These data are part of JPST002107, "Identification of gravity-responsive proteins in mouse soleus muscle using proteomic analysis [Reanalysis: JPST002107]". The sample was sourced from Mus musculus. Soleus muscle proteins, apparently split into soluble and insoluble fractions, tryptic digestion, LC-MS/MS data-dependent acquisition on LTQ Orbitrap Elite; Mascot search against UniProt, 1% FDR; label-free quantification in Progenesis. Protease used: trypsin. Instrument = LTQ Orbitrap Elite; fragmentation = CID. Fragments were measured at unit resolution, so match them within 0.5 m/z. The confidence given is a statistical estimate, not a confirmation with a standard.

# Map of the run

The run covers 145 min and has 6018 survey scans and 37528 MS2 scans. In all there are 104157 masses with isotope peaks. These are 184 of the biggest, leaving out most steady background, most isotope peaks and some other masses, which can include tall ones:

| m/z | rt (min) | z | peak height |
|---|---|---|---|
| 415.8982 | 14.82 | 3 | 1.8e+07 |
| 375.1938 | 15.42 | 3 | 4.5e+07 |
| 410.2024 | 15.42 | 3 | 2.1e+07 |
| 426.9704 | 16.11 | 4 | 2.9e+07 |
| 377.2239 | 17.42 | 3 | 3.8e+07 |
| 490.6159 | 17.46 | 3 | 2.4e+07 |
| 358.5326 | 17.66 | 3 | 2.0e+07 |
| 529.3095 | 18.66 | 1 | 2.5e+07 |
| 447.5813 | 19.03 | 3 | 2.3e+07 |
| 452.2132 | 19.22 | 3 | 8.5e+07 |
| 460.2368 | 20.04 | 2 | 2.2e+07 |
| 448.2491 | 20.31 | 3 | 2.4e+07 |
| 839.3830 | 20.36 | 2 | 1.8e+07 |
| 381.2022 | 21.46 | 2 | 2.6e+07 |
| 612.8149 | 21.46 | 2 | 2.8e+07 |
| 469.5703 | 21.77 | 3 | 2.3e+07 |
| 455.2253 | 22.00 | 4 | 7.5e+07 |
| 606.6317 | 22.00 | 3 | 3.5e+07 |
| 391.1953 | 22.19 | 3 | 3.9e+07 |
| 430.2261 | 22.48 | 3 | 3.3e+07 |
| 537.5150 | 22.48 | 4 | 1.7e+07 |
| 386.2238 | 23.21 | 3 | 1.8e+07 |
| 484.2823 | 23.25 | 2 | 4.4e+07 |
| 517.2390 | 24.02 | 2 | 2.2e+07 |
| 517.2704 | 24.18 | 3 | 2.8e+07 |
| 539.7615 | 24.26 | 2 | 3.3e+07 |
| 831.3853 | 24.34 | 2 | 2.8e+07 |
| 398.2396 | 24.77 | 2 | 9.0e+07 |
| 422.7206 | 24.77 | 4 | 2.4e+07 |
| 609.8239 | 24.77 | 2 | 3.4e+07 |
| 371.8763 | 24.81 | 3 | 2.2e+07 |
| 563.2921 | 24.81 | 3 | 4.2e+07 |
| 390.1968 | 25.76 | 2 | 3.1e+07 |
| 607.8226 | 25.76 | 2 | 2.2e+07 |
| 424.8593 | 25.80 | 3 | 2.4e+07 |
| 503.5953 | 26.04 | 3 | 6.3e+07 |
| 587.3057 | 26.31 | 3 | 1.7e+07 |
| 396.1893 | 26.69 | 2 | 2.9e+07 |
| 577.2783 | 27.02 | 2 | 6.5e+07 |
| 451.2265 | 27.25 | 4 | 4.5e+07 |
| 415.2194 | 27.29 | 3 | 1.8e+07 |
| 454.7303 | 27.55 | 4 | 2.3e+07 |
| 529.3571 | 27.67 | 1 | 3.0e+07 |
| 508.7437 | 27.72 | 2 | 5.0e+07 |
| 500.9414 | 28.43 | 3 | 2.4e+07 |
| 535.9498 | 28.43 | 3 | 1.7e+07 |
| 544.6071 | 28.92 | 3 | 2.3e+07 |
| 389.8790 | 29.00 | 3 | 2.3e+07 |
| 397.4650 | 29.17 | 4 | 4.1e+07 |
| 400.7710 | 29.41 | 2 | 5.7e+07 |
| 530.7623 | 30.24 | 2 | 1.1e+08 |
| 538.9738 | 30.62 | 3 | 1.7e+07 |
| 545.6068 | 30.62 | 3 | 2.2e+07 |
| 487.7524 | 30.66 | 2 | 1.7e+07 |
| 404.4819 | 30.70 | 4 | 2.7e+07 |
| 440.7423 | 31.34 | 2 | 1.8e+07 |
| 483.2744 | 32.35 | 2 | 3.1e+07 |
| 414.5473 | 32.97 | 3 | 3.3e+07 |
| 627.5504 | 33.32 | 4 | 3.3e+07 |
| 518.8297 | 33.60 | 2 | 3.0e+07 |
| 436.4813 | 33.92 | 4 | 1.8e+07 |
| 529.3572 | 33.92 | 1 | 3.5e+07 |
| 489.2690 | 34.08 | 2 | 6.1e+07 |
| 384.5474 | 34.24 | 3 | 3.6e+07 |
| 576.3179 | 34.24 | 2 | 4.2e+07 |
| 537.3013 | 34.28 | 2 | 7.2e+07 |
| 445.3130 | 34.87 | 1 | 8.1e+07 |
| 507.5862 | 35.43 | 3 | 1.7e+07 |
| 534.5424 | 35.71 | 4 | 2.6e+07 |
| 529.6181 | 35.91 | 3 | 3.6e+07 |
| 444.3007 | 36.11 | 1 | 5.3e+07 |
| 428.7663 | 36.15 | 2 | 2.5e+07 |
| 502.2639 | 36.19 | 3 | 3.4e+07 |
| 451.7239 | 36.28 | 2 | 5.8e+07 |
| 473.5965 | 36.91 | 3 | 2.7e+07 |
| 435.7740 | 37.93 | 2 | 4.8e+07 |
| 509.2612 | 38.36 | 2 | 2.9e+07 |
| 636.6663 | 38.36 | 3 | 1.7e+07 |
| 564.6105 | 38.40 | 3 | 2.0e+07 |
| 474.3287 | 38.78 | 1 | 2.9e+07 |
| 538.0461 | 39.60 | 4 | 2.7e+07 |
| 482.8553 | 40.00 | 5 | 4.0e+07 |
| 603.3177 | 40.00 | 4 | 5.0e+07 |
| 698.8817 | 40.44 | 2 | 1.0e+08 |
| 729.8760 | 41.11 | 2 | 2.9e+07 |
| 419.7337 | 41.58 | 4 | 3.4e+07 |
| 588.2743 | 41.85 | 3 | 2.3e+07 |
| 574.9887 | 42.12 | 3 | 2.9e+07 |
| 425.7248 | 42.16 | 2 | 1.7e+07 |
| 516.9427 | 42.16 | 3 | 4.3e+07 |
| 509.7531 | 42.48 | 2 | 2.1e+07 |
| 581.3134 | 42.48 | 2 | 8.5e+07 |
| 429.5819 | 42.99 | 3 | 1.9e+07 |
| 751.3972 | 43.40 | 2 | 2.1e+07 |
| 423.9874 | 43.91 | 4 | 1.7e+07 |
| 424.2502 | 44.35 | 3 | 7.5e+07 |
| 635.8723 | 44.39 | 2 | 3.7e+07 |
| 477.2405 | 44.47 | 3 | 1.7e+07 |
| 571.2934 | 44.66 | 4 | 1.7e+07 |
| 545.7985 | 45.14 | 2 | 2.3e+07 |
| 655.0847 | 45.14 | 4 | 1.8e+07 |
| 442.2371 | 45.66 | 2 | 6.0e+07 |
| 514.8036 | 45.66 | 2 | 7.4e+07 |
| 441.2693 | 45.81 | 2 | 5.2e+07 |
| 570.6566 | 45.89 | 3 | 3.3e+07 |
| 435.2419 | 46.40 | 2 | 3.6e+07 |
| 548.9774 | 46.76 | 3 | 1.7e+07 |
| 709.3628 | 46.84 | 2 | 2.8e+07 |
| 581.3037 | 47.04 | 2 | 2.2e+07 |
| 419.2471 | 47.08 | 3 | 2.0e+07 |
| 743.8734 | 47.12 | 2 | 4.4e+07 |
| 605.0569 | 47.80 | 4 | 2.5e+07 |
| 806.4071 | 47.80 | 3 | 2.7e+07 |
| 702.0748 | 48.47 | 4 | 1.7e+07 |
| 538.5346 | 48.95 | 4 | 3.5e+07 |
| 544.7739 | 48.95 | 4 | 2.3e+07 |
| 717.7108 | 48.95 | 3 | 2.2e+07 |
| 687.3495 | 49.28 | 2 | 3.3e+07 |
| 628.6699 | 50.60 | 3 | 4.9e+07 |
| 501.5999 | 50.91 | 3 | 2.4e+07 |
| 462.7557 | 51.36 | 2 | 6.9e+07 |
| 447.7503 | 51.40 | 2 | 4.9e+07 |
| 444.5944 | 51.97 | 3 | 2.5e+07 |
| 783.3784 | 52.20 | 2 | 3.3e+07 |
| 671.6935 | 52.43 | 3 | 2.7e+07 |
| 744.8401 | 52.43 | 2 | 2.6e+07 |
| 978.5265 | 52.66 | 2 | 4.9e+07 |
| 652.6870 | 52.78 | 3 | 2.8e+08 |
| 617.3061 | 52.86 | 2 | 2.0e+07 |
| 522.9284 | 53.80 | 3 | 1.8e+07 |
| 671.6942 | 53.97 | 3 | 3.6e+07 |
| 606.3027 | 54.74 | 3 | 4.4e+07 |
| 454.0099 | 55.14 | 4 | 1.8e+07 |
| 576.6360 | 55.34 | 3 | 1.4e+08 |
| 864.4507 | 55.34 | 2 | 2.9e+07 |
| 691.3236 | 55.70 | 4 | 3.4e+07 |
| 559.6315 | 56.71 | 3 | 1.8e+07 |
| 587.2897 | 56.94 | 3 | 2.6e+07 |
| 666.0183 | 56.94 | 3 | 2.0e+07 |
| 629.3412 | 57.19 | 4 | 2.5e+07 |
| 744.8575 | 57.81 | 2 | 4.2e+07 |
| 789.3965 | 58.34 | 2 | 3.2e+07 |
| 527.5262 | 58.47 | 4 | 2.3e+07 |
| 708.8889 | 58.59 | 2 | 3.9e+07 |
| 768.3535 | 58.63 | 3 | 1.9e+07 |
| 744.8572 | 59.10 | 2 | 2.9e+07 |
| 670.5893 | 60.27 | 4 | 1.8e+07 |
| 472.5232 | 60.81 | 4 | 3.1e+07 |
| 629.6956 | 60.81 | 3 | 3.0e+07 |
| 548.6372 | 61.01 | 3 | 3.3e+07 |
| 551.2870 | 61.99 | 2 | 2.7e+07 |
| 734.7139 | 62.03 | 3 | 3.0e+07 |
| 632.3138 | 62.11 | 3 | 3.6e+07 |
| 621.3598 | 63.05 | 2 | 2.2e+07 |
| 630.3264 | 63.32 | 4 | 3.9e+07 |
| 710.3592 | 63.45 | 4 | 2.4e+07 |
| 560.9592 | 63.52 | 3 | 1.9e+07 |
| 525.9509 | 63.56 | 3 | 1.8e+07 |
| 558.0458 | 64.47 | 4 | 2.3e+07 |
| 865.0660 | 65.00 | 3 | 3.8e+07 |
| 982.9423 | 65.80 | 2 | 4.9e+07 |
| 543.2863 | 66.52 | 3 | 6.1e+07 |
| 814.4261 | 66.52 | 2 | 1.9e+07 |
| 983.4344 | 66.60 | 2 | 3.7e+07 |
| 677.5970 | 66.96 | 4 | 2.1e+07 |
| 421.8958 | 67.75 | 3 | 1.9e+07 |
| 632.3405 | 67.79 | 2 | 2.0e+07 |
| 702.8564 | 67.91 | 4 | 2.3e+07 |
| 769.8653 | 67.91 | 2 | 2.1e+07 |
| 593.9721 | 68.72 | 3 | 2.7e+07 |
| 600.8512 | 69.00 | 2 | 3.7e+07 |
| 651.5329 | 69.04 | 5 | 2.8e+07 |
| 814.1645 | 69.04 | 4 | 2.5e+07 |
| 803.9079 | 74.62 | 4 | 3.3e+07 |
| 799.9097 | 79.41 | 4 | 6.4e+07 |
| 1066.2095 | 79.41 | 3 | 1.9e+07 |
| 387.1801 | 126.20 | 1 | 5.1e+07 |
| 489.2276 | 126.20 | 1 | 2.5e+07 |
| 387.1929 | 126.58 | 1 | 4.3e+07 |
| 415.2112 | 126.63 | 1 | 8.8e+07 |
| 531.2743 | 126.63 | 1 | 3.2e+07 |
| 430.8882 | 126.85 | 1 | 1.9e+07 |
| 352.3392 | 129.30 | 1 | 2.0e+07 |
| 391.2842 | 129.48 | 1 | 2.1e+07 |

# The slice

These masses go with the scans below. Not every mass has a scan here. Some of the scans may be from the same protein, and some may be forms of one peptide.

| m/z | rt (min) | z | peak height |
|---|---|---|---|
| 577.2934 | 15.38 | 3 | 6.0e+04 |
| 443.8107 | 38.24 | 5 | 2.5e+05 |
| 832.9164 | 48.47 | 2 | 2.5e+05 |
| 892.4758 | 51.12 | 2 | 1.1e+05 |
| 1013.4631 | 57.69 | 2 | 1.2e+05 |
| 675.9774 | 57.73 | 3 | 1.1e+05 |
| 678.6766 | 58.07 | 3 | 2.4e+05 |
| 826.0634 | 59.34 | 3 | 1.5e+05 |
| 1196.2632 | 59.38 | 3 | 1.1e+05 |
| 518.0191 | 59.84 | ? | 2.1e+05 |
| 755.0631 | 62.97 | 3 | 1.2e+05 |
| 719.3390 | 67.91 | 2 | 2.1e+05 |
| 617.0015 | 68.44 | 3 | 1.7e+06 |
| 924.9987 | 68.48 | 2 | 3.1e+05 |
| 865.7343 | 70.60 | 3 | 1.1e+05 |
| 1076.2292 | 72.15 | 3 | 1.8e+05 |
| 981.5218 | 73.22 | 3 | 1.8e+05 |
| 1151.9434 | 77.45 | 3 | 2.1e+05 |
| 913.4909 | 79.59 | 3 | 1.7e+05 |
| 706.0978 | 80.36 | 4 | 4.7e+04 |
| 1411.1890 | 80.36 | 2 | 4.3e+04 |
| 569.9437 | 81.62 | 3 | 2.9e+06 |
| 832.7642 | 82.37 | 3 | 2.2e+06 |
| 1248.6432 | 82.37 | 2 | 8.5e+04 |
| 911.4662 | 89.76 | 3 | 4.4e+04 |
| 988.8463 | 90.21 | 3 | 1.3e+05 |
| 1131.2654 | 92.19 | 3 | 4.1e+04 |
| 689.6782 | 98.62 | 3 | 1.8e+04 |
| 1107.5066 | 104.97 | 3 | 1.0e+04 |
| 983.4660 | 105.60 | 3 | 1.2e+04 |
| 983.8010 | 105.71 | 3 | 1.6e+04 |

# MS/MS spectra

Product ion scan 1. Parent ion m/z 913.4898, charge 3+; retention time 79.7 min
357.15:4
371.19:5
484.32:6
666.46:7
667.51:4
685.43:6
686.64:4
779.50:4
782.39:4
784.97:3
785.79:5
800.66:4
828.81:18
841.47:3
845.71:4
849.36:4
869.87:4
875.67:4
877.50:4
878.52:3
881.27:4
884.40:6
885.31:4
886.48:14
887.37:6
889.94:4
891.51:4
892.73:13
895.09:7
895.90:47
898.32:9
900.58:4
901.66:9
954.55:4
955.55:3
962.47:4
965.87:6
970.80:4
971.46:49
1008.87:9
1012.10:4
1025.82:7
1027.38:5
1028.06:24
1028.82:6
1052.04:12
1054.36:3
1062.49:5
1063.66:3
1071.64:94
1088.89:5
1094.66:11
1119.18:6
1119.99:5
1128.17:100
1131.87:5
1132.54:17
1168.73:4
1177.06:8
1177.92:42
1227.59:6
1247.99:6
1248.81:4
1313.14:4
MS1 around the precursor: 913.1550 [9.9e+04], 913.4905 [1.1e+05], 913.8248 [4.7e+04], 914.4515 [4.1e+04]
Annotation: 828.81 -> y15^2+, 971.46 -> y18^2+ +DGI, 1028.06 -> y19^2+ +I, 1071.64 -> y20^2+ +S, 1128.17 -> y21^2+ +L, 1177.92 -> y22^2+ +V, 1313.14 -> y25^2+ +GDV, 484.32 -> b5, 898.32 -> b18^2+, 954.55 -> b19^2+ +L, 666.46 -> b7-18, 667.51 -> b7-18 M+1
Best match: IGDVVLSIDGISAQGMTHLEAQN[Deamidated]KIK
Confidence in the match: 50%
Next best: IGDVVLSIDGISAQGMTHLEAQ[Deamidated]NKIK 35%; IGDVVLSIDGISAQ[Deamidated]GMTHLEAQNKIK 10%
From: PDZ and LIM domain 5 (Pdlim5, Q9CRA2)

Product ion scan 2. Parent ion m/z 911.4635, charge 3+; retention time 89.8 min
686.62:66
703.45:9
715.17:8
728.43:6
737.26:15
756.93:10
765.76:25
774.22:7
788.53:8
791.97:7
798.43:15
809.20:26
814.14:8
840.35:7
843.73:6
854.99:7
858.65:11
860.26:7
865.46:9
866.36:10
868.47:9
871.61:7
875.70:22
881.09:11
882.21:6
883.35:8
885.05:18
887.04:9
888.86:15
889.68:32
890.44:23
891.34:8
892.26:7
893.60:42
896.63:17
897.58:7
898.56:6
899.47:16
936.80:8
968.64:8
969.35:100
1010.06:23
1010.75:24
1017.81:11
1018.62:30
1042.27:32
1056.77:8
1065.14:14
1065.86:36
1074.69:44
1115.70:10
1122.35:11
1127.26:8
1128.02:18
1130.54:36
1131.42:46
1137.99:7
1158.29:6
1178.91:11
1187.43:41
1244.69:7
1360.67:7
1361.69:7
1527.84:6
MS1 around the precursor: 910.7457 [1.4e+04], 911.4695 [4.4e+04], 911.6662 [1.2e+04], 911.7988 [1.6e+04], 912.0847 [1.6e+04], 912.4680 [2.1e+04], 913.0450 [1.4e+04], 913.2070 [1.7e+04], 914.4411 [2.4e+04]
Annotation: 703.45 -> y5, 686.62 -> y11^2+, 737.26 -> y12^2+ +T, 765.76 -> y13^2+ +G, 809.20 -> y14^2+ +S, 865.46 -> y15^2+ +I, 1010.06 -> y17^2+ +C[Carbamidomethyl]E, 1130.54 -> y19^2+ +LQ, 1187.43 -> y20^2+ +I, 791.97 -> y20^3+, 1115.70 -> b10, 1360.67 -> b13 +SGT, 1065.14 -> y18-18^2+
Best match: GSDVILQC[Carbamidomethyl]EISGTPPFEVVWVKDR isolated at M+1
Confidence in the match: 85%
From: Titin (Ttn, A2ASS6)

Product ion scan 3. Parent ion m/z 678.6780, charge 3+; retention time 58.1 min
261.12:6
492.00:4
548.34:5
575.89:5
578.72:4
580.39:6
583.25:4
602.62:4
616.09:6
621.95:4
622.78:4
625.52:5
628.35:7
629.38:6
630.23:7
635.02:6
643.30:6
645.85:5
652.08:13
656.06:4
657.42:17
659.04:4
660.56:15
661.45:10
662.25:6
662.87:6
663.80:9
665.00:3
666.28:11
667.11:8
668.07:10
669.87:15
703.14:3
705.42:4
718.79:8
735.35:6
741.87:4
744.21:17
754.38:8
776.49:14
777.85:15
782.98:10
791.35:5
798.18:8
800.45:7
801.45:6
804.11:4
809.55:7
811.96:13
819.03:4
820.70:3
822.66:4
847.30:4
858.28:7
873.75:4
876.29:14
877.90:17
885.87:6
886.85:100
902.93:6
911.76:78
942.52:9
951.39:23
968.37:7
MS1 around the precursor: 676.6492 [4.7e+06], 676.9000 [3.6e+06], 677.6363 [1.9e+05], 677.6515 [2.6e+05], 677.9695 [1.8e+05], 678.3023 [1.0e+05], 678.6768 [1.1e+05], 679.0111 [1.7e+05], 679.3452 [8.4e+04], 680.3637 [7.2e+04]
Annotation: 705.42 -> y6, 776.49 -> y7 +A, 575.89 -> y10^2+ +KFV, 625.52 -> y11^2+ +V, 718.79 -> y13^2+ +GE, 754.38 -> y14^2+ +A, 876.29 -> y16^2+ +ED, 911.76 -> y17^2+ +A, 580.39 -> b11^2+, 886.85 -> b17^2+, 777.85 -> b15-18^2+, 877.90 -> b17-18^2+
Best match: VLAEDAGEVKFVAENAESR
Confidence in the match: 99%
From: Obscurin (Obscn, A2AAJ9)

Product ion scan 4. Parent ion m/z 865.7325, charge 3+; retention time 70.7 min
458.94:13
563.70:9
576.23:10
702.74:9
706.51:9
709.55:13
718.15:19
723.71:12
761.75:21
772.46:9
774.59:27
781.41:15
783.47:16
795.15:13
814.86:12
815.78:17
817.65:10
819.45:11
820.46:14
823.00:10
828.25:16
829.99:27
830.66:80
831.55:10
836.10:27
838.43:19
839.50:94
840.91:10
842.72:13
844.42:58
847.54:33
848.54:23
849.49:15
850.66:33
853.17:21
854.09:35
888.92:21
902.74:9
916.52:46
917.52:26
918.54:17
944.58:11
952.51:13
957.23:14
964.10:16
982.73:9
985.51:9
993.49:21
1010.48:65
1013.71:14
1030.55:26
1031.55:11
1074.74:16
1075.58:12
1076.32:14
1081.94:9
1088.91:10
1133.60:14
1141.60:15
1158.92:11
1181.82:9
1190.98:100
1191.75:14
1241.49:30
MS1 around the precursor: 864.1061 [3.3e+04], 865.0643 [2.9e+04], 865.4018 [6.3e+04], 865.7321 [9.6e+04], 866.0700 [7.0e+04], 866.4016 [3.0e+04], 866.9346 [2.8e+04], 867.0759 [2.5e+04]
Annotation: 916.52 -> y7, 458.94 -> y7^2+, 839.50 -> y13^2+, 1076.32 -> y17^2+, 1133.60 -> y18^2+ +D, 1190.98 -> y19^2+ +D, 1241.49 -> y20^2+ +T, 1074.74 -> b18^2+, 576.23 -> y4 or b5, 709.55 -> b12^2+ or y11-18^2+, 819.45 -> y6 or b7, 888.92 -> b15^2+ or y14^2+, 1010.48 -> y16^2+ or b17^2+, 917.52 -> y7 M+1
Best match: ITDDMDQVELKEFN[Deamidated]PNEQSWR
Confidence in the match: 35%
Next best: ITDDMDQVELKEFNPNEQ[Deamidated]SWR 15%; ITDDMDQVELKEFNPN[Deamidated]EQSWR 10%; ITDDMDQ[Deamidated]VELKEFNPNEQSWR 5%
From: DnaJ homolog subfamily A member 4 (Dnaja4, Q9JMC3), if the peptide is right

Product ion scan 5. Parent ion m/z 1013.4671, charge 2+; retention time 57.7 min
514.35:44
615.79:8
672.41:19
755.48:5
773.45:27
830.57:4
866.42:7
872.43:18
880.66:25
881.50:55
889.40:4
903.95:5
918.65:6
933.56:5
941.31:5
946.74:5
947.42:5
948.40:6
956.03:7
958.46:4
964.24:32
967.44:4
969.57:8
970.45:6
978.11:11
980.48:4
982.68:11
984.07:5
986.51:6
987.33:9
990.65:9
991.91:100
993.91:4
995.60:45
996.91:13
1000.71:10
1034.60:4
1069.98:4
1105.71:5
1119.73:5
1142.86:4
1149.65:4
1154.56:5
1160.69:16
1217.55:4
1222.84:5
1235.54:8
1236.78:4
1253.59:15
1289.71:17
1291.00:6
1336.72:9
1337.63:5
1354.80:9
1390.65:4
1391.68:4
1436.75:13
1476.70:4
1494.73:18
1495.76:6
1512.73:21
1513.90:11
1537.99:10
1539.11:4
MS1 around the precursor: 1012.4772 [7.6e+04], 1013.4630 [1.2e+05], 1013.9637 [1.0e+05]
Annotation: 514.35 -> y4, 672.41 -> y6 +GT, 773.45 -> y7 +T, 872.43 -> y8 +V, 1000.71 -> y9 +Q, 1160.69 -> y10 +C[Carbamidomethyl], 1289.71 -> y11 +E, 1436.75 -> y12 +F, 1537.99 -> y13 +T, 956.03 -> y17^2+, 866.42 -> b8, 1154.56 -> b10 +C[Carbamidomethyl]Q, 1253.59 -> b11 +V, 1512.73 -> b14 +TGT, 755.48 -> y7-18, 982.68 -> y9-18, 1235.54 -> b11-18, 1336.72 -> b12-18, 1494.73 -> b14-18, 1513.90 -> b14 M+1, 1539.11 -> y13 M+1
Best match: N[Deamidated]GQSTTFEC[Carbamidomethyl]QVTGTPEIR
Confidence in the match: 95%
From: Titin (Ttn, A2ASS6)

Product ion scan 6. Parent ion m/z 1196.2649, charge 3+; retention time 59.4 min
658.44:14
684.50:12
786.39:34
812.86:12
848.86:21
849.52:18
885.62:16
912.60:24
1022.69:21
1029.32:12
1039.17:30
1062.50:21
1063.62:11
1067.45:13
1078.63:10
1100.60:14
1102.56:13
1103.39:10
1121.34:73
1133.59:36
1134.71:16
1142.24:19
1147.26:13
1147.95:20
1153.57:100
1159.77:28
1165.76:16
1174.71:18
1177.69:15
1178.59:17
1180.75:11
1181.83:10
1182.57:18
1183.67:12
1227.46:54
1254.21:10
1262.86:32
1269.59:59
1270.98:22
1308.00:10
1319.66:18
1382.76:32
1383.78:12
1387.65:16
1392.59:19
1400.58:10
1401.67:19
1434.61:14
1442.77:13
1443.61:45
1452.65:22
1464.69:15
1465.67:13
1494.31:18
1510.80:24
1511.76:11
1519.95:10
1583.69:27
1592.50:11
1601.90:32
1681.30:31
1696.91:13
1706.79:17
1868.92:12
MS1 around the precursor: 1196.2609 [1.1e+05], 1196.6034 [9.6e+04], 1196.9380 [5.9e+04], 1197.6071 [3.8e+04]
Annotation: 658.44 -> y6, 786.39 -> y7 +Q, 885.62 -> y8 +V, 1022.69 -> y9 +H, 1182.57 -> y10 +C[Carbamidomethyl], 1269.59 -> y11 +S, 1382.76 -> y12 +L, 1510.80 -> y13 +Q, 1696.91 -> y15 +SV, 1868.92 -> y17 +GD, 1078.63 -> y20^2+ +ASE, 1178.59 -> y22^2+ +VT, 1227.46 -> y23^2+ +P, 1262.86 -> y24^2+ +A, 1387.65 -> y26^2+ +HL, 1681.30 -> y31^2+, 1121.34 -> y31^3+, 1153.57 -> y32^3+ +P, 684.50 -> b6, 1062.50 -> b9 +QHL, 1133.59 -> b10 +A, 1102.56 -> b21^2+, 1400.58 -> b26^2+, 1464.69 -> b27^2+ +Q, 1706.79 -> b32^2+, 1063.62 -> b9 M+1, 1134.71 -> b10 M+1, 1183.67 -> y10 M+1, 1383.78 -> y12 M+1, 1511.76 -> y13 M+1
Best match: KPPVFDQHLAPVTASEGDSVQLSC[Carbamidomethyl]HVQGSEPIR isolated at M+1
Confidence in the match: 85%
From: Titin (Ttn, A2ASS6)

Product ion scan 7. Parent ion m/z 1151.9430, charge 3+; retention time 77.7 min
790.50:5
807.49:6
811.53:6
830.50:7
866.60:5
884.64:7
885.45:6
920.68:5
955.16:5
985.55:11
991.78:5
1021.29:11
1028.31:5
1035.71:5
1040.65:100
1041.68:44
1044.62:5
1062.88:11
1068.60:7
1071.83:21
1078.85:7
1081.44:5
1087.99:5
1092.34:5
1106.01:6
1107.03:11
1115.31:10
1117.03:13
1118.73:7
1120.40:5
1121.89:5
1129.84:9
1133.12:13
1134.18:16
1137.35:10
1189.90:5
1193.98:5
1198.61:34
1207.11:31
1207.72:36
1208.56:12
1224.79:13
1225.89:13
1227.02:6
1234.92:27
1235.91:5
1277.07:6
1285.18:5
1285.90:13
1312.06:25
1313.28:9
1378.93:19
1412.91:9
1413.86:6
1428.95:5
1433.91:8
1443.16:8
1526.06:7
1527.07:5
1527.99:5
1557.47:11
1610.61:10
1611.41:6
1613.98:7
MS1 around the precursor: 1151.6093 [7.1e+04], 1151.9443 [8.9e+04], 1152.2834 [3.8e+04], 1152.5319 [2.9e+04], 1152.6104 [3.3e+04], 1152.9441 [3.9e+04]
Annotation: 830.50 -> y8, 1040.65 -> y10 +PI, 1224.79 -> y12 +AL, 1412.91 -> y14 +TS, 1613.98 -> y16 +SN, 807.49 -> y16^2+, 1234.92 -> y23^2+, 1285.18 -> y24^2+ +T, 884.64 -> b8, 985.55 -> b9 +T, 811.53 -> b14^2+, 920.68 -> b16^2+ +FA, 1021.29 -> b18^2+ +SN, 1071.83 -> b19^2+ +T, 1115.31 -> b20^2+ +S, 1207.11 -> b22^2+ +AL, 1610.61 -> b30^2+, 1225.89 -> y23-18^2+, 866.60 -> b8-18, 1041.68 -> y10 M+1, 1413.86 -> y14 M+1
Best match: VLKEVESVTPEHC[Carbamidomethyl]IFASNTSALPINQIAAVSK isolated at M+1
Confidence in the match: 60%
Next best: VLKEVESVTPEHC[Carbamidomethyl]IFASN[Deamidated]TSALPINQIAAVSK 15%
From: Trifunctional enzyme subunit alpha, mitochondrial (Hadha, Q8BMS1), if the peptide is right

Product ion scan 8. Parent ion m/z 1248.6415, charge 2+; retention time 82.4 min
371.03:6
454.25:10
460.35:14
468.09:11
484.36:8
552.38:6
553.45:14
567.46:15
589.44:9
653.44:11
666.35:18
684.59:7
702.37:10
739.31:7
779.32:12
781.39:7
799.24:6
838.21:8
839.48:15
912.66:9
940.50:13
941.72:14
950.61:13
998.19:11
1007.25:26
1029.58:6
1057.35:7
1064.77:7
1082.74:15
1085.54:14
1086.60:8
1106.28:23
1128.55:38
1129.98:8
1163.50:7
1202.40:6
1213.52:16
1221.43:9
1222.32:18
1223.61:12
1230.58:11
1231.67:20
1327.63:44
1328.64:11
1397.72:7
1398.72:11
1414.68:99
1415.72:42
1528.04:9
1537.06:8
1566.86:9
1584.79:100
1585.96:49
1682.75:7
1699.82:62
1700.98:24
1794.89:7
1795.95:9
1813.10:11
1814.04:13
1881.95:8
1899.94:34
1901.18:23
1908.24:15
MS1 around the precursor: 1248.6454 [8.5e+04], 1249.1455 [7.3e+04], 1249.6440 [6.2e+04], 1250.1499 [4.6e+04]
Annotation: 460.35 -> y4, 589.44 -> y5 +E, 702.37 -> y6 +L, 839.48 -> y7 +H, 940.50 -> y8 +T, 1128.55 -> y10 +GM, 1327.63 -> y12 +AQ, 1414.68 -> y13 +S, 1584.79 -> y15 +GI, 1699.82 -> y16 +D, 1813.10 -> y17 +I, 1899.94 -> y18 +S, 950.61 -> y18^2+, 1007.25 -> y19^2+ +L, 1106.28 -> y21^2+ +VV, 1163.50 -> y22^2+ +D, 484.36 -> b5, 684.59 -> b7 +LS, 912.66 -> b9 +ID, 1082.74 -> b11 +GI, 1566.86 -> y15-18, 1682.75 -> y16-17, 1795.95 -> y17-17, 1881.95 -> y18-18, 998.19 -> y19-18^2+, 666.35 -> b7-18, 1064.77 -> b11-18, 1328.64 -> y12 M+1, 1415.72 -> y13 M+1, 1585.96 -> y15 M+1, 1700.98 -> y16 M+1, 1814.04 -> y17 M+1
Best match: IGDVVLSIDGISAQGMTHLEAQNK
Confidence in the match: 99%
From: PDZ and LIM domain 5 (Pdlim5, Q9CRA2)

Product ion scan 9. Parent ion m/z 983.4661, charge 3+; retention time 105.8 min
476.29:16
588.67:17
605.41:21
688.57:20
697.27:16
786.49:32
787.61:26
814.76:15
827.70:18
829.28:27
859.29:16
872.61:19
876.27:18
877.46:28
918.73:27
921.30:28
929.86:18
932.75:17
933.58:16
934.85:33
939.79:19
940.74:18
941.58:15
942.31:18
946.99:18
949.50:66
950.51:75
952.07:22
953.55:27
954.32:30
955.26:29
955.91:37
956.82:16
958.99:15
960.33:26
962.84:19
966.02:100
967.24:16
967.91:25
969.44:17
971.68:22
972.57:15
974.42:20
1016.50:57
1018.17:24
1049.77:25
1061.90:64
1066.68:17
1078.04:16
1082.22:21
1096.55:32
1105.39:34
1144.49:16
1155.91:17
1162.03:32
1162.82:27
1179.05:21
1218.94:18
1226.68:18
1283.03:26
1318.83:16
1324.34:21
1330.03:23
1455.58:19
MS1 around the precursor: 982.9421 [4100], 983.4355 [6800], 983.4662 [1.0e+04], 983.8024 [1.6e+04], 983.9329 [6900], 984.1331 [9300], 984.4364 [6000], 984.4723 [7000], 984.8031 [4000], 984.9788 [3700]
Annotation: 476.29 -> y5, 605.41 -> y6 +E, 967.91 -> y17^2+, 1018.17 -> y18^2+ +T, 1061.90 -> y19^2+ +S, 1105.39 -> y20^2+ +S, 1283.03 -> y23^2+ +EIL, 954.32 -> b18^2+
Best match: SAILEILSSTVEDSGQYNC[Carbamidomethyl]YIENASGK
Confidence in the match: 90%
From: Titin (Ttn, A2ASS6)

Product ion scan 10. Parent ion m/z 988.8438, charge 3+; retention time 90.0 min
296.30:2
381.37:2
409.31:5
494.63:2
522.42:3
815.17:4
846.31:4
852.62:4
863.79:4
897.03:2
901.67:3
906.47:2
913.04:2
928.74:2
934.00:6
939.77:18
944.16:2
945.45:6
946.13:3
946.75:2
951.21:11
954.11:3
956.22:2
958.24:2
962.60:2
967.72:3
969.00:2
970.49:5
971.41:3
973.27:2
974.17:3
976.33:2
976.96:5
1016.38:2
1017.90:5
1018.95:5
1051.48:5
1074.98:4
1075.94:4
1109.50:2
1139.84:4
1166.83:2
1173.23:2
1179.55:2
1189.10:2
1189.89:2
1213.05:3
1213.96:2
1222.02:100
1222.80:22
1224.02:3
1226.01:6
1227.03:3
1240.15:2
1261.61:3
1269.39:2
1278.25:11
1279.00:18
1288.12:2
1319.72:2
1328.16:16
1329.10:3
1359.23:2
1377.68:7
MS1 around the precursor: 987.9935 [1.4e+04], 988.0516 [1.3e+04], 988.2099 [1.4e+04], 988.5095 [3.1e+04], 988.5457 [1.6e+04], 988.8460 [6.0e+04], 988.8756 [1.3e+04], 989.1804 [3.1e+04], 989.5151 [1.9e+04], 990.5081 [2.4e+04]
Annotation: 1051.48 -> y20^2+, 1222.02 -> y23^2+ +PED, 1279.00 -> y24^2+ +L, 1328.16 -> y25^2+ +V, 1377.68 -> y26^2+ +V, 409.31 -> b4, 522.42 -> b5 +L
Best match: IPVVLPEDEGIYTAFASN[Deamidated]IKGNAIC[Carbamidomethyl]SGK
Confidence in the match: 25%
Next best: IPVVLPEDEGIYTAFASNIKGN[Deamidated]AIC[Carbamidomethyl]SGK 20%; IPVVLPEDEGIYTAFASNIKGNAIC[Carbamidomethyl]SGK isolated at M+1 10%
From: Titin (Ttn, A2ASS6), if the peptide is right

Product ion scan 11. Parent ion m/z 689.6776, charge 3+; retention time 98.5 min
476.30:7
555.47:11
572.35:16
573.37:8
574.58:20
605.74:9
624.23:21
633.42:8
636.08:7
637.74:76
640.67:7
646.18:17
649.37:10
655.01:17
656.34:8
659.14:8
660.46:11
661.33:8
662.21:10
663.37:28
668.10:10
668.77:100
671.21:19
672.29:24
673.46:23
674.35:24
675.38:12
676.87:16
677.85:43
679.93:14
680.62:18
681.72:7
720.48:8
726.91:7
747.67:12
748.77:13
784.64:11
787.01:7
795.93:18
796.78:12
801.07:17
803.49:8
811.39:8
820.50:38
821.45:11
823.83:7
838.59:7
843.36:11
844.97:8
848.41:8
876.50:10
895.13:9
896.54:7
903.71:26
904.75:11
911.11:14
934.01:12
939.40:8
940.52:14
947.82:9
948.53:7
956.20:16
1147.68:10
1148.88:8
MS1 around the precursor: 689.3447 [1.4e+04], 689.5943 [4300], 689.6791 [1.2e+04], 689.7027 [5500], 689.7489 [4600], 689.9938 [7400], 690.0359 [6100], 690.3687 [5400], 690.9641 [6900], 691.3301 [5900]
Annotation: 720.48 -> y6, 948.53 -> y8 +VE, 624.23 -> y11^2+ +VVT, 820.50 -> b9, 674.35 -> b14^2+, 671.21 -> b8-18, 747.67 -> y13^2+ or b15^2+, 821.45 -> b9 M+1
Best match: GAAMVGSDMVVTVEFTN[Deamidated]PLK
Confidence in the match: 25%
From: Coagulation factor XIII A chain (F13a1, Q8BH61), if the peptide is right

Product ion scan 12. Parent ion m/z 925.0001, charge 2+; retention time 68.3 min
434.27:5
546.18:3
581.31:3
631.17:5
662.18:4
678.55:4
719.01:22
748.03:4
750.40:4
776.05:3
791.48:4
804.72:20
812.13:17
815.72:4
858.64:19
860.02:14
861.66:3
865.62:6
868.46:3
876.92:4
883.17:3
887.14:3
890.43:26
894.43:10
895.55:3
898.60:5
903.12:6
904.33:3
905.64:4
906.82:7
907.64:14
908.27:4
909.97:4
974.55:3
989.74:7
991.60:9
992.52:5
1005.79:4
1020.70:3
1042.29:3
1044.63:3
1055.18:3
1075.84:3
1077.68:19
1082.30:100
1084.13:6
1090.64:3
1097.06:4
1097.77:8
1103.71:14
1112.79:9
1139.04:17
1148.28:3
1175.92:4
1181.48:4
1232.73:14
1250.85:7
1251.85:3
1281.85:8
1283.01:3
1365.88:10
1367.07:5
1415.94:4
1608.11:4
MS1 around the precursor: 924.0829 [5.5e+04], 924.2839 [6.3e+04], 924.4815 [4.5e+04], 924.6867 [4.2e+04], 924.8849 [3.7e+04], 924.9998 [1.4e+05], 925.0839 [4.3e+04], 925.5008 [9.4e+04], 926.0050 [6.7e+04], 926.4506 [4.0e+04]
Annotation: 434.27 -> y4, 858.64 -> y8, 989.74 -> y9 +M, 1103.71 -> y10 +N, 1250.85 -> y11 +F, 1365.88 -> y12 +D, 776.05 -> y14^2+ +GK, 1608.11 -> y15 +G, 804.72 -> y15^2+, 991.60 -> b9, 1415.94 -> b13, 1232.73 -> y11-18, 581.31 -> b6-18, 974.55 -> b9-17, 992.52 -> b9 M+1, 1251.85 -> y11 M+1, 1367.07 -> y12 M+1
Best match: LQGGKDFNMPLTISSLK
Confidence in the match: 99%
From: PDZ and LIM domain 5 (Pdlim5, Q9CRA2)

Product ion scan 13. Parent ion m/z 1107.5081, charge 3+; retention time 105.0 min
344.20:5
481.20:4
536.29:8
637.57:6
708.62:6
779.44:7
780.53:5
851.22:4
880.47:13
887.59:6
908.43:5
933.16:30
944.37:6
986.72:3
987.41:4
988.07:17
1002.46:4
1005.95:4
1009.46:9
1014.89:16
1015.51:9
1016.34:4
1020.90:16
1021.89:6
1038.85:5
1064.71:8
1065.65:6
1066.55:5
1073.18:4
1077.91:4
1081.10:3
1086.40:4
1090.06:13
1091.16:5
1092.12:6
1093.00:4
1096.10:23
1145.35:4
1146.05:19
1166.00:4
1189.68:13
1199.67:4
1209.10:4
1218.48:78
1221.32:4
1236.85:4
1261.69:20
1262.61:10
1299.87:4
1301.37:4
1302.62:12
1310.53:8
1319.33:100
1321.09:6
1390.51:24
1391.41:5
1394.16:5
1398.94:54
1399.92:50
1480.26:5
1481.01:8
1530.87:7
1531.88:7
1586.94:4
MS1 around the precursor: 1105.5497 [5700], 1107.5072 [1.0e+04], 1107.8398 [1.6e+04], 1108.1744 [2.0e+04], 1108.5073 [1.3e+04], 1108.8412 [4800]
Annotation: 536.29 -> y4, 779.44 -> y7 +AAT, 880.47 -> y8 +T, 1064.71 -> y10 +AL, 1302.62 -> y12 +TH, 1146.05 -> y22^2+, 1189.68 -> y23^2+ +S, 1261.69 -> y25^2+ +SG, 1398.94 -> y27^2+ +C[Carbamidomethyl]N, 933.16 -> y27^3+, 1480.26 -> y28^2+ +Y, 1530.87 -> y29^2+ +T, 1020.90 -> y29^3+, 1209.10 -> y24-18^2+, 1014.89 -> y29-18^3+, 344.20 -> b3-18, 1218.48 -> y24^2+ or a11, 1065.65 -> y10 M+1
Best match: METYC[Carbamidomethyl]NSGSTDTSSVIN[Deamidated]AVTHALTAATPYTR
Confidence in the match: 85%
From: D-beta-hydroxybutyrate dehydrogenase, mitochondrial (Bdh1, Q80XN0)

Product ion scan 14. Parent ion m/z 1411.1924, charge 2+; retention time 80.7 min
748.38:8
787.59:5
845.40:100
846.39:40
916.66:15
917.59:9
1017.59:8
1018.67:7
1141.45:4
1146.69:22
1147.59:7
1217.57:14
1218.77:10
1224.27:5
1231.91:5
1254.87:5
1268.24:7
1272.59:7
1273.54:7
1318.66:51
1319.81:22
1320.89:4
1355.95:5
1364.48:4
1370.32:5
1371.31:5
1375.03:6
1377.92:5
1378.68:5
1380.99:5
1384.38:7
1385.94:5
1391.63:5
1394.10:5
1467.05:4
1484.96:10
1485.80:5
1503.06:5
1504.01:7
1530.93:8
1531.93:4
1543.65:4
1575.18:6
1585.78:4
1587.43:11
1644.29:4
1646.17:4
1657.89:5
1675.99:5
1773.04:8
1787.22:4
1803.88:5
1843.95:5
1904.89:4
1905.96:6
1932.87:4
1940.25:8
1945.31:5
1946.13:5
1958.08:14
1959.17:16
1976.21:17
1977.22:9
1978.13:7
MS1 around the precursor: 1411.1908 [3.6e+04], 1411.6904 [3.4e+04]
Annotation: 748.38 -> y6, 845.40 -> y7 +P, 916.66 -> y8 +A, 1017.59 -> y9 +T, 1146.69 -> y10 +E, 1217.57 -> y11 +A, 1318.66 -> y12 +T, 1530.93 -> y14 +LV, 1773.04 -> y16 +EL, 1843.95 -> y17 +A, 1803.88 -> b19, 1904.89 -> b20 +T, 1976.21 -> b21 +A, 1272.59 -> b14-18, 1484.96 -> b16-18, 1585.78 -> b17-18, 1657.89 -> b18-17, 1958.08 -> b21-18, 846.39 -> y7 M+1, 917.59 -> y8 M+1, 1147.59 -> y10 M+1, 1218.77 -> y11 M+1, 1319.81 -> y12 M+1, 1531.93 -> y14 M+1, 1959.17 -> b21-18 M+1, 1977.22 -> b21 M+1
Best match: ATN[Deamidated]GSGQATSTAELLVTAETAPPNFSQR isolated at M+1
Confidence in the match: 85%
Next best: ATNGSGQ[Deamidated]ATSTAELLVTAETAPPNFSQR isolated at M+1 5%
From: Titin (Ttn, A2ASS6)

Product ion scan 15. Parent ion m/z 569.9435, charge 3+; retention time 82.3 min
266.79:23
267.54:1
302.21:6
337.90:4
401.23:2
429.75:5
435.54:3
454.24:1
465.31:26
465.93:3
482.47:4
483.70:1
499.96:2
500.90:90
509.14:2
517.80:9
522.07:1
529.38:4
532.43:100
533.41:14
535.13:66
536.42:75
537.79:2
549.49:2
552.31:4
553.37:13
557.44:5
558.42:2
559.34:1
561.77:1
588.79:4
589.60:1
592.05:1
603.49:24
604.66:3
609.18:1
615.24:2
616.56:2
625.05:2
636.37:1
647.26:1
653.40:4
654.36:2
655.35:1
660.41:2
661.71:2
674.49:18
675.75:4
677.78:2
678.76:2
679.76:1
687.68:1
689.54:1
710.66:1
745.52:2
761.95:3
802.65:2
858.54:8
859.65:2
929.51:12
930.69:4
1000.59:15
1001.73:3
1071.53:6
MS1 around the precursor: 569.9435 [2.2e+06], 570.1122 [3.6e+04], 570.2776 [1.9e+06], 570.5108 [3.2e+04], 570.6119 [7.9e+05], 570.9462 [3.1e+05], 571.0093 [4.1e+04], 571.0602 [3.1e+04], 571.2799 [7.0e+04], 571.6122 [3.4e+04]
Annotation: no ion series assigned
Best match: unknown

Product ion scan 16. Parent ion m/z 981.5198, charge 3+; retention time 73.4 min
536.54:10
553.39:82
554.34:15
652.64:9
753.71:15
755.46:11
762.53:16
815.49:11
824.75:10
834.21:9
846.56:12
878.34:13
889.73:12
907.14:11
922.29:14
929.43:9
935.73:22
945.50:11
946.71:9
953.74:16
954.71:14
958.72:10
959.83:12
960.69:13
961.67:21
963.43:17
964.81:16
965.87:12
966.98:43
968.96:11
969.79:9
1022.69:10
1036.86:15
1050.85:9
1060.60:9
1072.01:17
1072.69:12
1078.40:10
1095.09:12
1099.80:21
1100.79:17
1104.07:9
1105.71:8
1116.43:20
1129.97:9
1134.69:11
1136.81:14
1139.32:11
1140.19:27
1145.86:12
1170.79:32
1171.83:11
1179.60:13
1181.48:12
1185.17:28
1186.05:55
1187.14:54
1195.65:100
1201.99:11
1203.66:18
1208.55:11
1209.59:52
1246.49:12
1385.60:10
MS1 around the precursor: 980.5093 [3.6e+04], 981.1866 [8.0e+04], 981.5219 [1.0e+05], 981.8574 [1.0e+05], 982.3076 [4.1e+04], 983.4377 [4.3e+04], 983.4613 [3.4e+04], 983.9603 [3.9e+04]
Annotation: 553.39 -> y5, 652.64 -> y6 +V, 753.71 -> y7 +T, 824.75 -> y8 +A, 1099.80 -> y10 +DC[Carbamidomethyl], 1170.79 -> y11 +A, 762.53 -> b6, 958.72 -> b8 +PV, 1072.01 -> b9 +I, 922.29 -> b16^2+, 1145.86 -> b20^2+, 536.54 -> b9^2+ or y5-17, 554.34 -> y5 M+1, 1100.79 -> y10 M+1, 1171.83 -> y11 M+1
Best match: VTLEYRPVIDKTLNEADC[Carbamidomethyl]ATVPPAIR isolated at M+1
Confidence in the match: 35%
From: Succinate dehydrogenase [ubiquinone] flavoprotein subunit, mitochondrial (Sdha, Q8K2B3), if the peptide is right

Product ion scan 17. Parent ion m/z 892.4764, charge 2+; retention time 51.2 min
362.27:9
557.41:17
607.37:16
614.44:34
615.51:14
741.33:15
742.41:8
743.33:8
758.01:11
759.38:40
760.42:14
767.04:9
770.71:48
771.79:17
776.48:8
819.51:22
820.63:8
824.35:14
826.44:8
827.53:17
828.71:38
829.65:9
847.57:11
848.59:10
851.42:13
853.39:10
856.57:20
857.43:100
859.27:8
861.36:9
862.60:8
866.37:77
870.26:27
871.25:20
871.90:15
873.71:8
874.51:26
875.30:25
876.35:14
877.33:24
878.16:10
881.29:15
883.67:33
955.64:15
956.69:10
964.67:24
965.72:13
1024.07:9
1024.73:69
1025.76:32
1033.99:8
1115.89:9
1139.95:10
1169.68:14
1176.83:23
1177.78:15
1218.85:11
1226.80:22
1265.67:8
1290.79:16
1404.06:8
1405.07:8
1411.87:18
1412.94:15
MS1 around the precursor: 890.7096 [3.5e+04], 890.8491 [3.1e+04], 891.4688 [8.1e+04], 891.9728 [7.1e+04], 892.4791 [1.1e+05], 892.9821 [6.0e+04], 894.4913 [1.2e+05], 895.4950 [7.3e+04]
Annotation: 557.41 -> y5, 614.44 -> y6 +G, 828.71 -> y8 +TI, 1024.73 -> y10 +PV, 1226.80 -> y12 +SD, 1411.87 -> y14 +GQ, 770.71 -> y15^2+ +K, 760.42 -> b7, 857.43 -> b8 +P, 819.51 -> b16^2+, 743.33 -> b7-17, 883.67 -> precursor-18^2+, 615.51 -> y6 M+1, 829.65 -> y8 M+1, 1025.76 -> y10 M+1, 1412.94 -> y14 M+1
Best match: N[Deamidated]EKGQSDPVTIGPLTVK
Confidence in the match: 50%
Next best: NEKGQ[Deamidated]SDPVTIGPLTVK 35%; NEKGQSDPVTIGPLTVK isolated at M+1 10%
From: Titin (Ttn, A2ASS6)

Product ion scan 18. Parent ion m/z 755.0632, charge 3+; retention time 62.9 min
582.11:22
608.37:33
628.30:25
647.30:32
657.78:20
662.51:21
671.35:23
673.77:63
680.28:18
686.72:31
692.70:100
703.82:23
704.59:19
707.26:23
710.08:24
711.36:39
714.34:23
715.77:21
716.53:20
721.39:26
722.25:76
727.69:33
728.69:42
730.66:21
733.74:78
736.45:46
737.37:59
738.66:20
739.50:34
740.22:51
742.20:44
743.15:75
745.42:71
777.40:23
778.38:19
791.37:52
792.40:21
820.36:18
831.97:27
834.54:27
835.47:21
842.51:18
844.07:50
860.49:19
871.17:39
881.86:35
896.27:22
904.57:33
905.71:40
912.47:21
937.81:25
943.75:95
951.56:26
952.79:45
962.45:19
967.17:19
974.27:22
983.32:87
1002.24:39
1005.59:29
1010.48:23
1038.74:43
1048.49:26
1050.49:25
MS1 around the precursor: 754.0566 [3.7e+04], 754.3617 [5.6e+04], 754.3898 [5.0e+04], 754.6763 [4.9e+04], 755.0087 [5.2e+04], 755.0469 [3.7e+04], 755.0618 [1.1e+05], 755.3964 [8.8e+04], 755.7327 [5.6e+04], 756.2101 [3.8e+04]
Annotation: 791.37 -> y8, 904.57 -> y9 +I, 1005.59 -> y10 +T, 608.37 -> y12^2+ +PL, 673.77 -> y13^2+ +M, 983.32 -> y19^2+, 1048.49 -> b9, 680.28 -> b12^2+ +PLT, 737.37 -> b13^2+ +I, 1002.24 -> b18^2+, 792.40 -> y8 M+1
Best match: [Carbamidomethyl]-LQGGKDFNMPLTISSLKDGGK
Confidence in the match: 30%
From: PDZ and LIM domain 5 (Pdlim5, Q9CRA2), if the peptide is right

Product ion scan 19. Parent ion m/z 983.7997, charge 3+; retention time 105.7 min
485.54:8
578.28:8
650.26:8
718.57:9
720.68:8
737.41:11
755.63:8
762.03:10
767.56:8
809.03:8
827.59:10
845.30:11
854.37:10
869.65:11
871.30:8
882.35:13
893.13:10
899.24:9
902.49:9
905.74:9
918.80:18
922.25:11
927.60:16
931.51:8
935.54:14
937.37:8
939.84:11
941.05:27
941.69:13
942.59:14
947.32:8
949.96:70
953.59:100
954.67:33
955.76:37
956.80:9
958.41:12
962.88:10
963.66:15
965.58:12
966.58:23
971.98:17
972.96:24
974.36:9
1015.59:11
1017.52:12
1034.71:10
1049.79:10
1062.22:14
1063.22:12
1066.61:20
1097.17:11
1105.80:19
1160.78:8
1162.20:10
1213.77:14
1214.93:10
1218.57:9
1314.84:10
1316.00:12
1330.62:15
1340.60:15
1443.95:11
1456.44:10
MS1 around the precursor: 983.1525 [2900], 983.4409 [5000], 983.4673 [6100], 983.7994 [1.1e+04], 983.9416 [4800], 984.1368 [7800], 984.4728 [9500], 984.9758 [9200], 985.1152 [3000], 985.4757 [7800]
Annotation: 882.35 -> y8, 918.80 -> y16^2+, 1062.22 -> y19^2+ +STV, 1105.80 -> y20^2+ +S, 1162.20 -> y21^2+ +L, 1218.57 -> y22^2+ +I, 827.59 -> b8, 1015.59 -> b10 +ST, 1034.71 -> b19^2+
Best match: SAILEILSSTVEDSGQYNC[Carbamidomethyl]YIEN[Deamidated]ASGK
Confidence in the match: 30%
Next best: SAILEILSSTVEDSGQ[Deamidated]YNC[Carbamidomethyl]YIENASGK 10%; SAILEILSSTVEDSGQYNC[Carbamidomethyl]YIENASGK isolated at M+1 10%
From: Titin (Ttn, A2ASS6), if the peptide is right

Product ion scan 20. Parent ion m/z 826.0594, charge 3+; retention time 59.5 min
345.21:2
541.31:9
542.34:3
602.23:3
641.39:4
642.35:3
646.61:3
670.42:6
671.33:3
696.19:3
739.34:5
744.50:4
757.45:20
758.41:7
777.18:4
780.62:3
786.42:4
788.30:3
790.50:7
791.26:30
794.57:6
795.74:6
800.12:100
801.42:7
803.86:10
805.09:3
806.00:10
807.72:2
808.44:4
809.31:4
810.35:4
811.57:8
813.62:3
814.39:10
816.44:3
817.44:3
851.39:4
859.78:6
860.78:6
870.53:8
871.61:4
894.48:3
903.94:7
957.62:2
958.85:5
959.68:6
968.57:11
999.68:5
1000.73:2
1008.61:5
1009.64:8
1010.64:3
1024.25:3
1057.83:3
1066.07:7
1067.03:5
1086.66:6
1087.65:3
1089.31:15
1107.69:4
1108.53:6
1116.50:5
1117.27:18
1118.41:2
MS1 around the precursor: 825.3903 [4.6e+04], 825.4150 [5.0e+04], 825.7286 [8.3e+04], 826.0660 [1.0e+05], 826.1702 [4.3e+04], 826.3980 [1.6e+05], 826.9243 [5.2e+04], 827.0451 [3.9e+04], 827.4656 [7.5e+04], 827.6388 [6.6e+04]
Annotation: 345.21 -> y3 +TPK, 541.31 -> y5 +PV, 670.42 -> y6 +E, 757.45 -> y7 +S, 870.53 -> y8 +I, 1086.66 -> y10 +SE, 803.86 -> b14^2+, 903.94 -> b16^2+ +IS, 968.57 -> b17^2+ +E, 1117.27 -> b20^2+ +PVT, 542.34 -> y5 M+1, 671.33 -> y6 M+1, 758.41 -> y7 M+1, 871.61 -> y8 M+1, 1087.65 -> y10 M+1
Best match: VKC[Carbamidomethyl]EN[Deamidated]LGGESEWSEISEPVTPK
Confidence in the match: 45%
Next best: VKC[Carbamidomethyl]ENLGGESEWSEISEPVTPK isolated at M+1 15%
From: Titin (Ttn, A2ASS6), if the peptide is right

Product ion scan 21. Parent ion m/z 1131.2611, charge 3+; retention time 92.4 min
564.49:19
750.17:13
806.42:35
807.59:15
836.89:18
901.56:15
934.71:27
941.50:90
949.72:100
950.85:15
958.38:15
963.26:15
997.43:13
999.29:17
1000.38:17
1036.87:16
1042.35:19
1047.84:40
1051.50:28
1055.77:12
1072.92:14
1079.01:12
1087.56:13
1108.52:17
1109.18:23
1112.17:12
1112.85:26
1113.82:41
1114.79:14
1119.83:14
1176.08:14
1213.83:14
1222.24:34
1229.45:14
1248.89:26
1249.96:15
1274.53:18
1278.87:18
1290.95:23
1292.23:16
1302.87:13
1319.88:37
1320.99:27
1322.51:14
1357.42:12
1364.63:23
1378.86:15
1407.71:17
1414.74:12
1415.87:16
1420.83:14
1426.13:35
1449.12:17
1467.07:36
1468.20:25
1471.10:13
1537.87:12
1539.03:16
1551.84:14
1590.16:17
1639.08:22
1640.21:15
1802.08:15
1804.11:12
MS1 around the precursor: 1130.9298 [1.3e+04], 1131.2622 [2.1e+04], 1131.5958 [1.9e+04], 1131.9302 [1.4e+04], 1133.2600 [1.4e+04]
Annotation: 564.49 -> y5, 806.42 -> y8 +GNA, 934.71 -> y9 +K, 1047.84 -> y10 +I, 1539.03 -> y15, 1109.18 -> y21^2+, 1222.24 -> y23^2+ +PE, 1278.87 -> y24^2+ +L, 1426.13 -> y27^2+ +PVV, 1079.01 -> y30^3+ +LRI, 836.89 -> b8, 949.72 -> b9 +L, 1176.08 -> b11 +PE, 1290.95 -> b12 +D, 1590.16 -> b15 +EGI, 963.26 -> b18^2+ +YTA, 1036.87 -> b19^2+ +F, 1322.51 -> b25^2+, 1302.87 -> y13-18, 807.59 -> y8 M+1, 950.85 -> b9 M+1
Best match: ASLRIPVVLPEDEGIYTAFASN[Deamidated]IKGNAIC[Carbamidomethyl]SGK
Confidence in the match: 40%
From: Titin (Ttn, A2ASS6), if the peptide is right

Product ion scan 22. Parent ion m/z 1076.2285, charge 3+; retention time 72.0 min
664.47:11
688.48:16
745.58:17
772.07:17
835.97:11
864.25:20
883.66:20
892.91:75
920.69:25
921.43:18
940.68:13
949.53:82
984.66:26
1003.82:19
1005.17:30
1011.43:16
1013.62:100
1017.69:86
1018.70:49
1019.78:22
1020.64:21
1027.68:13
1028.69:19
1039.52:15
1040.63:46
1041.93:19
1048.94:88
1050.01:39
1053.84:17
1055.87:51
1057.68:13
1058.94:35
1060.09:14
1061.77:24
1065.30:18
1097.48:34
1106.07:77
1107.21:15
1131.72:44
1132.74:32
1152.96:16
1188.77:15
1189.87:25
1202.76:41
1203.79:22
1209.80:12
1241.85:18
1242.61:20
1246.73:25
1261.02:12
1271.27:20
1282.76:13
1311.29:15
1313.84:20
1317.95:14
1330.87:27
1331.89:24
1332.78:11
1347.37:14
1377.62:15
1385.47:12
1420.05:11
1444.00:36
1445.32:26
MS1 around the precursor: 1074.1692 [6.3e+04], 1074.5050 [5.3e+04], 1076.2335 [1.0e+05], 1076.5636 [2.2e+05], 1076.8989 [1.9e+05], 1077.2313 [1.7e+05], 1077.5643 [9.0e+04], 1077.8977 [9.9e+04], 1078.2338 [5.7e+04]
Annotation: 984.66 -> y19^2+, 1048.94 -> y20^2+ +K, 835.97 -> b16^2+, 892.91 -> b18^2+ +GG, 1055.87 -> b21^2+ +ILV
Best match: ASDETGFIAVHKATEIGGILVNTPEDPNLSK isolated at M+3
Confidence in the match: 35%
Next best: ASDETGFIAVHKATEIGGILVNTPEDPN[Deamidated]LSK isolated at M+2 5%
From: Bifunctional epoxide hydrolase 2 (Ephx2, P34914), if the peptide is right

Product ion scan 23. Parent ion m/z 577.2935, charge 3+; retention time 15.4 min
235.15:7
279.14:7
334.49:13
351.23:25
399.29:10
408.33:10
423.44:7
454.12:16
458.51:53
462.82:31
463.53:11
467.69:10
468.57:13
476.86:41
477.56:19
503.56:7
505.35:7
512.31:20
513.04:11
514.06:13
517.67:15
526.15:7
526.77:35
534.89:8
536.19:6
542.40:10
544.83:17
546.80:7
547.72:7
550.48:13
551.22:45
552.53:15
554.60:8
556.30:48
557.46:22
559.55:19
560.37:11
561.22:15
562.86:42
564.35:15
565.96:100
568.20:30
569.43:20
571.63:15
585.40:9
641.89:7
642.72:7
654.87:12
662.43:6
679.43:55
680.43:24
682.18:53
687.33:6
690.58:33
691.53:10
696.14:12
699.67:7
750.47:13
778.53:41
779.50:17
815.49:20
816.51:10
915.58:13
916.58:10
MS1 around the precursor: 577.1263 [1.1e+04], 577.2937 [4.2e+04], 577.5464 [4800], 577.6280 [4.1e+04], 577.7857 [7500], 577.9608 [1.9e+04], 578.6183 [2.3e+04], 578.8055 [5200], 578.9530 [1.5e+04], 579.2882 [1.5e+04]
Annotation: 423.44 -> y3 +TFR, 551.22 -> y4 +Q, 679.43 -> y5 +Q, 915.58 -> y7 +HV, 458.51 -> y7^2+, 641.89 -> y10^2+ +HTE, 690.58 -> y11^2+ +P, 351.23 -> b2 +RH[Carbamidomethyl], 585.40 -> b4 +PH, 815.49 -> b6 +TE, 408.33 -> b6^2+, 476.86 -> b7^2+ +H, 662.43 -> y5-17, 399.29 -> b6-18^2+, 696.14 -> b11-18^2+, 778.53 -> y6 or b12^2+, 571.63 -> precursor-18^3+, 680.43 -> y5 M+1, 816.51 -> b6 M+1
Best match: RH[Carbamidomethyl]PHTEHVQQTFR
Confidence in the match: 45%
Next best: [Carbamidomethyl]-RHPHTEHVQQTFR 25%
From: Heat shock protein beta-7 (Hspb7, P35385), if the peptide is right

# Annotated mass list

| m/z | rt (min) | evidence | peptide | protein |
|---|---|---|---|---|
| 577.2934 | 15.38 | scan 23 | RH[Carbamidomethyl]PHTEHVQQTFR (only a guess) | Hspb7, if the peptide is right |
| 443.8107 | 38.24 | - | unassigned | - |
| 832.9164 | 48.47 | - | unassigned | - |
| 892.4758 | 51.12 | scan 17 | N[Deamidated]EKGQSDPVTIGPLTVK (modification uncertain) | Ttn |
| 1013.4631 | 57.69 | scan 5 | N[Deamidated]GQSTTFEC[Carbamidomethyl]QVTGTPEIR | Ttn |
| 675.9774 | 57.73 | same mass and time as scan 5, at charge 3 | N[Deamidated]GQSTTFEC[Carbamidomethyl]QVTGTPEIR | Ttn |
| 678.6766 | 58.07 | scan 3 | VLAEDAGEVKFVAENAESR | Obscn |
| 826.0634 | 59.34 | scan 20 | VKC[Carbamidomethyl]EN[Deamidated]LGGESEWSEISEPVTPK (only a guess) | Ttn, if the peptide is right |
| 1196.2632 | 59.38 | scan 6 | KPPVFDQHLAPVTASEGDSVQLSC[Carbamidomethyl]HVQGSEPIR isolated at M+1 | Ttn |
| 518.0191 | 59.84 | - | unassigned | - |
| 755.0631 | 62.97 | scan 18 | [Carbamidomethyl]-LQGGKDFNMPLTISSLKDGGK (only a guess) | Pdlim5, if the peptide is right |
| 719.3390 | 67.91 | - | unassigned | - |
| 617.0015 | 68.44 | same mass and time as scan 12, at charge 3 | LQGGKDFNMPLTISSLK | Pdlim5 |
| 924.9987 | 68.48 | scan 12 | LQGGKDFNMPLTISSLK | Pdlim5 |
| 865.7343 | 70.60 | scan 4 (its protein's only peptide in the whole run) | ITDDMDQVELKEFN[Deamidated]PNEQSWR (only a guess) | Dnaja4, if the peptide is right (rests on one peptide) |
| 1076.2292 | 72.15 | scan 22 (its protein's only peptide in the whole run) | ASDETGFIAVHKATEIGGILVNTPEDPNLSK isolated at M+3 (only a guess) | Ephx2, if the peptide is right (rests on one peptide) |
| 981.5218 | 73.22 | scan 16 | VTLEYRPVIDKTLNEADC[Carbamidomethyl]ATVPPAIR isolated at M+1 (only a guess) | Sdha, if the peptide is right |
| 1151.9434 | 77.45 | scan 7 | VLKEVESVTPEHC[Carbamidomethyl]IFASNTSALPINQIAAVSK isolated at M+1 (uncertain) | Hadha, if the peptide is right |
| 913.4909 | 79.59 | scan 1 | IGDVVLSIDGISAQGMTHLEAQN[Deamidated]KIK (site uncertain) | Pdlim5 |
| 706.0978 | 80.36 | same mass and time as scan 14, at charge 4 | ATN[Deamidated]GSGQATSTAELLVTAETAPPNFSQR isolated at M+1 | Ttn |
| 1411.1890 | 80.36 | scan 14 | ATN[Deamidated]GSGQATSTAELLVTAETAPPNFSQR isolated at M+1 | Ttn |
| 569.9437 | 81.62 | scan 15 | unassigned | - |
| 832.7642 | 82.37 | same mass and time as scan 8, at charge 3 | IGDVVLSIDGISAQGMTHLEAQNK | Pdlim5 |
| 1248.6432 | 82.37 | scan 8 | IGDVVLSIDGISAQGMTHLEAQNK | Pdlim5 |
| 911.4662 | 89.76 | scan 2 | GSDVILQC[Carbamidomethyl]EISGTPPFEVVWVKDR isolated at M+1 | Ttn |
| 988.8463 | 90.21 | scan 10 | IPVVLPEDEGIYTAFASN[Deamidated]IKGNAIC[Carbamidomethyl]SGK (only a guess) | Ttn, if the peptide is right |
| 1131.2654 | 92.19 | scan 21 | ASLRIPVVLPEDEGIYTAFASN[Deamidated]IKGNAIC[Carbamidomethyl]SGK (only a guess) | Ttn, if the peptide is right |
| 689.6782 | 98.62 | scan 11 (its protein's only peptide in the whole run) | GAAMVGSDMVVTVEFTN[Deamidated]PLK (only a guess) | F13a1, if the peptide is right (rests on one peptide) |
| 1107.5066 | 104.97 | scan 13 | METYC[Carbamidomethyl]NSGSTDTSSVIN[Deamidated]AVTHALTAATPYTR | Bdh1 |
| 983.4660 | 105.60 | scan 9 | SAILEILSSTVEDSGQYNC[Carbamidomethyl]YIENASGK | Ttn |
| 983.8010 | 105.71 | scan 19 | SAILEILSSTVEDSGQYNC[Carbamidomethyl]YIEN[Deamidated]ASGK (only a guess) | Ttn, if the peptide is right |

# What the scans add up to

- Scans 1, 8 and 12: 3 peptides of PDZ and LIM domain 5 (Pdlim5, Q9CRA2). These scans cover residues 18-34 and 46-71 of its 214 residues. Scan 18 may belong here too.
- Scans 2, 5, 6, 9, 14 and 17: 6 peptides of Titin (Ttn, A2ASS6). These scans cover residues 82-109, 5763-5780, 7360-7383, 8810-8836, 9232-9264 and 29328-29344 of its 35213 residues. Scans 10, 19, 20 and 21 may belong here too.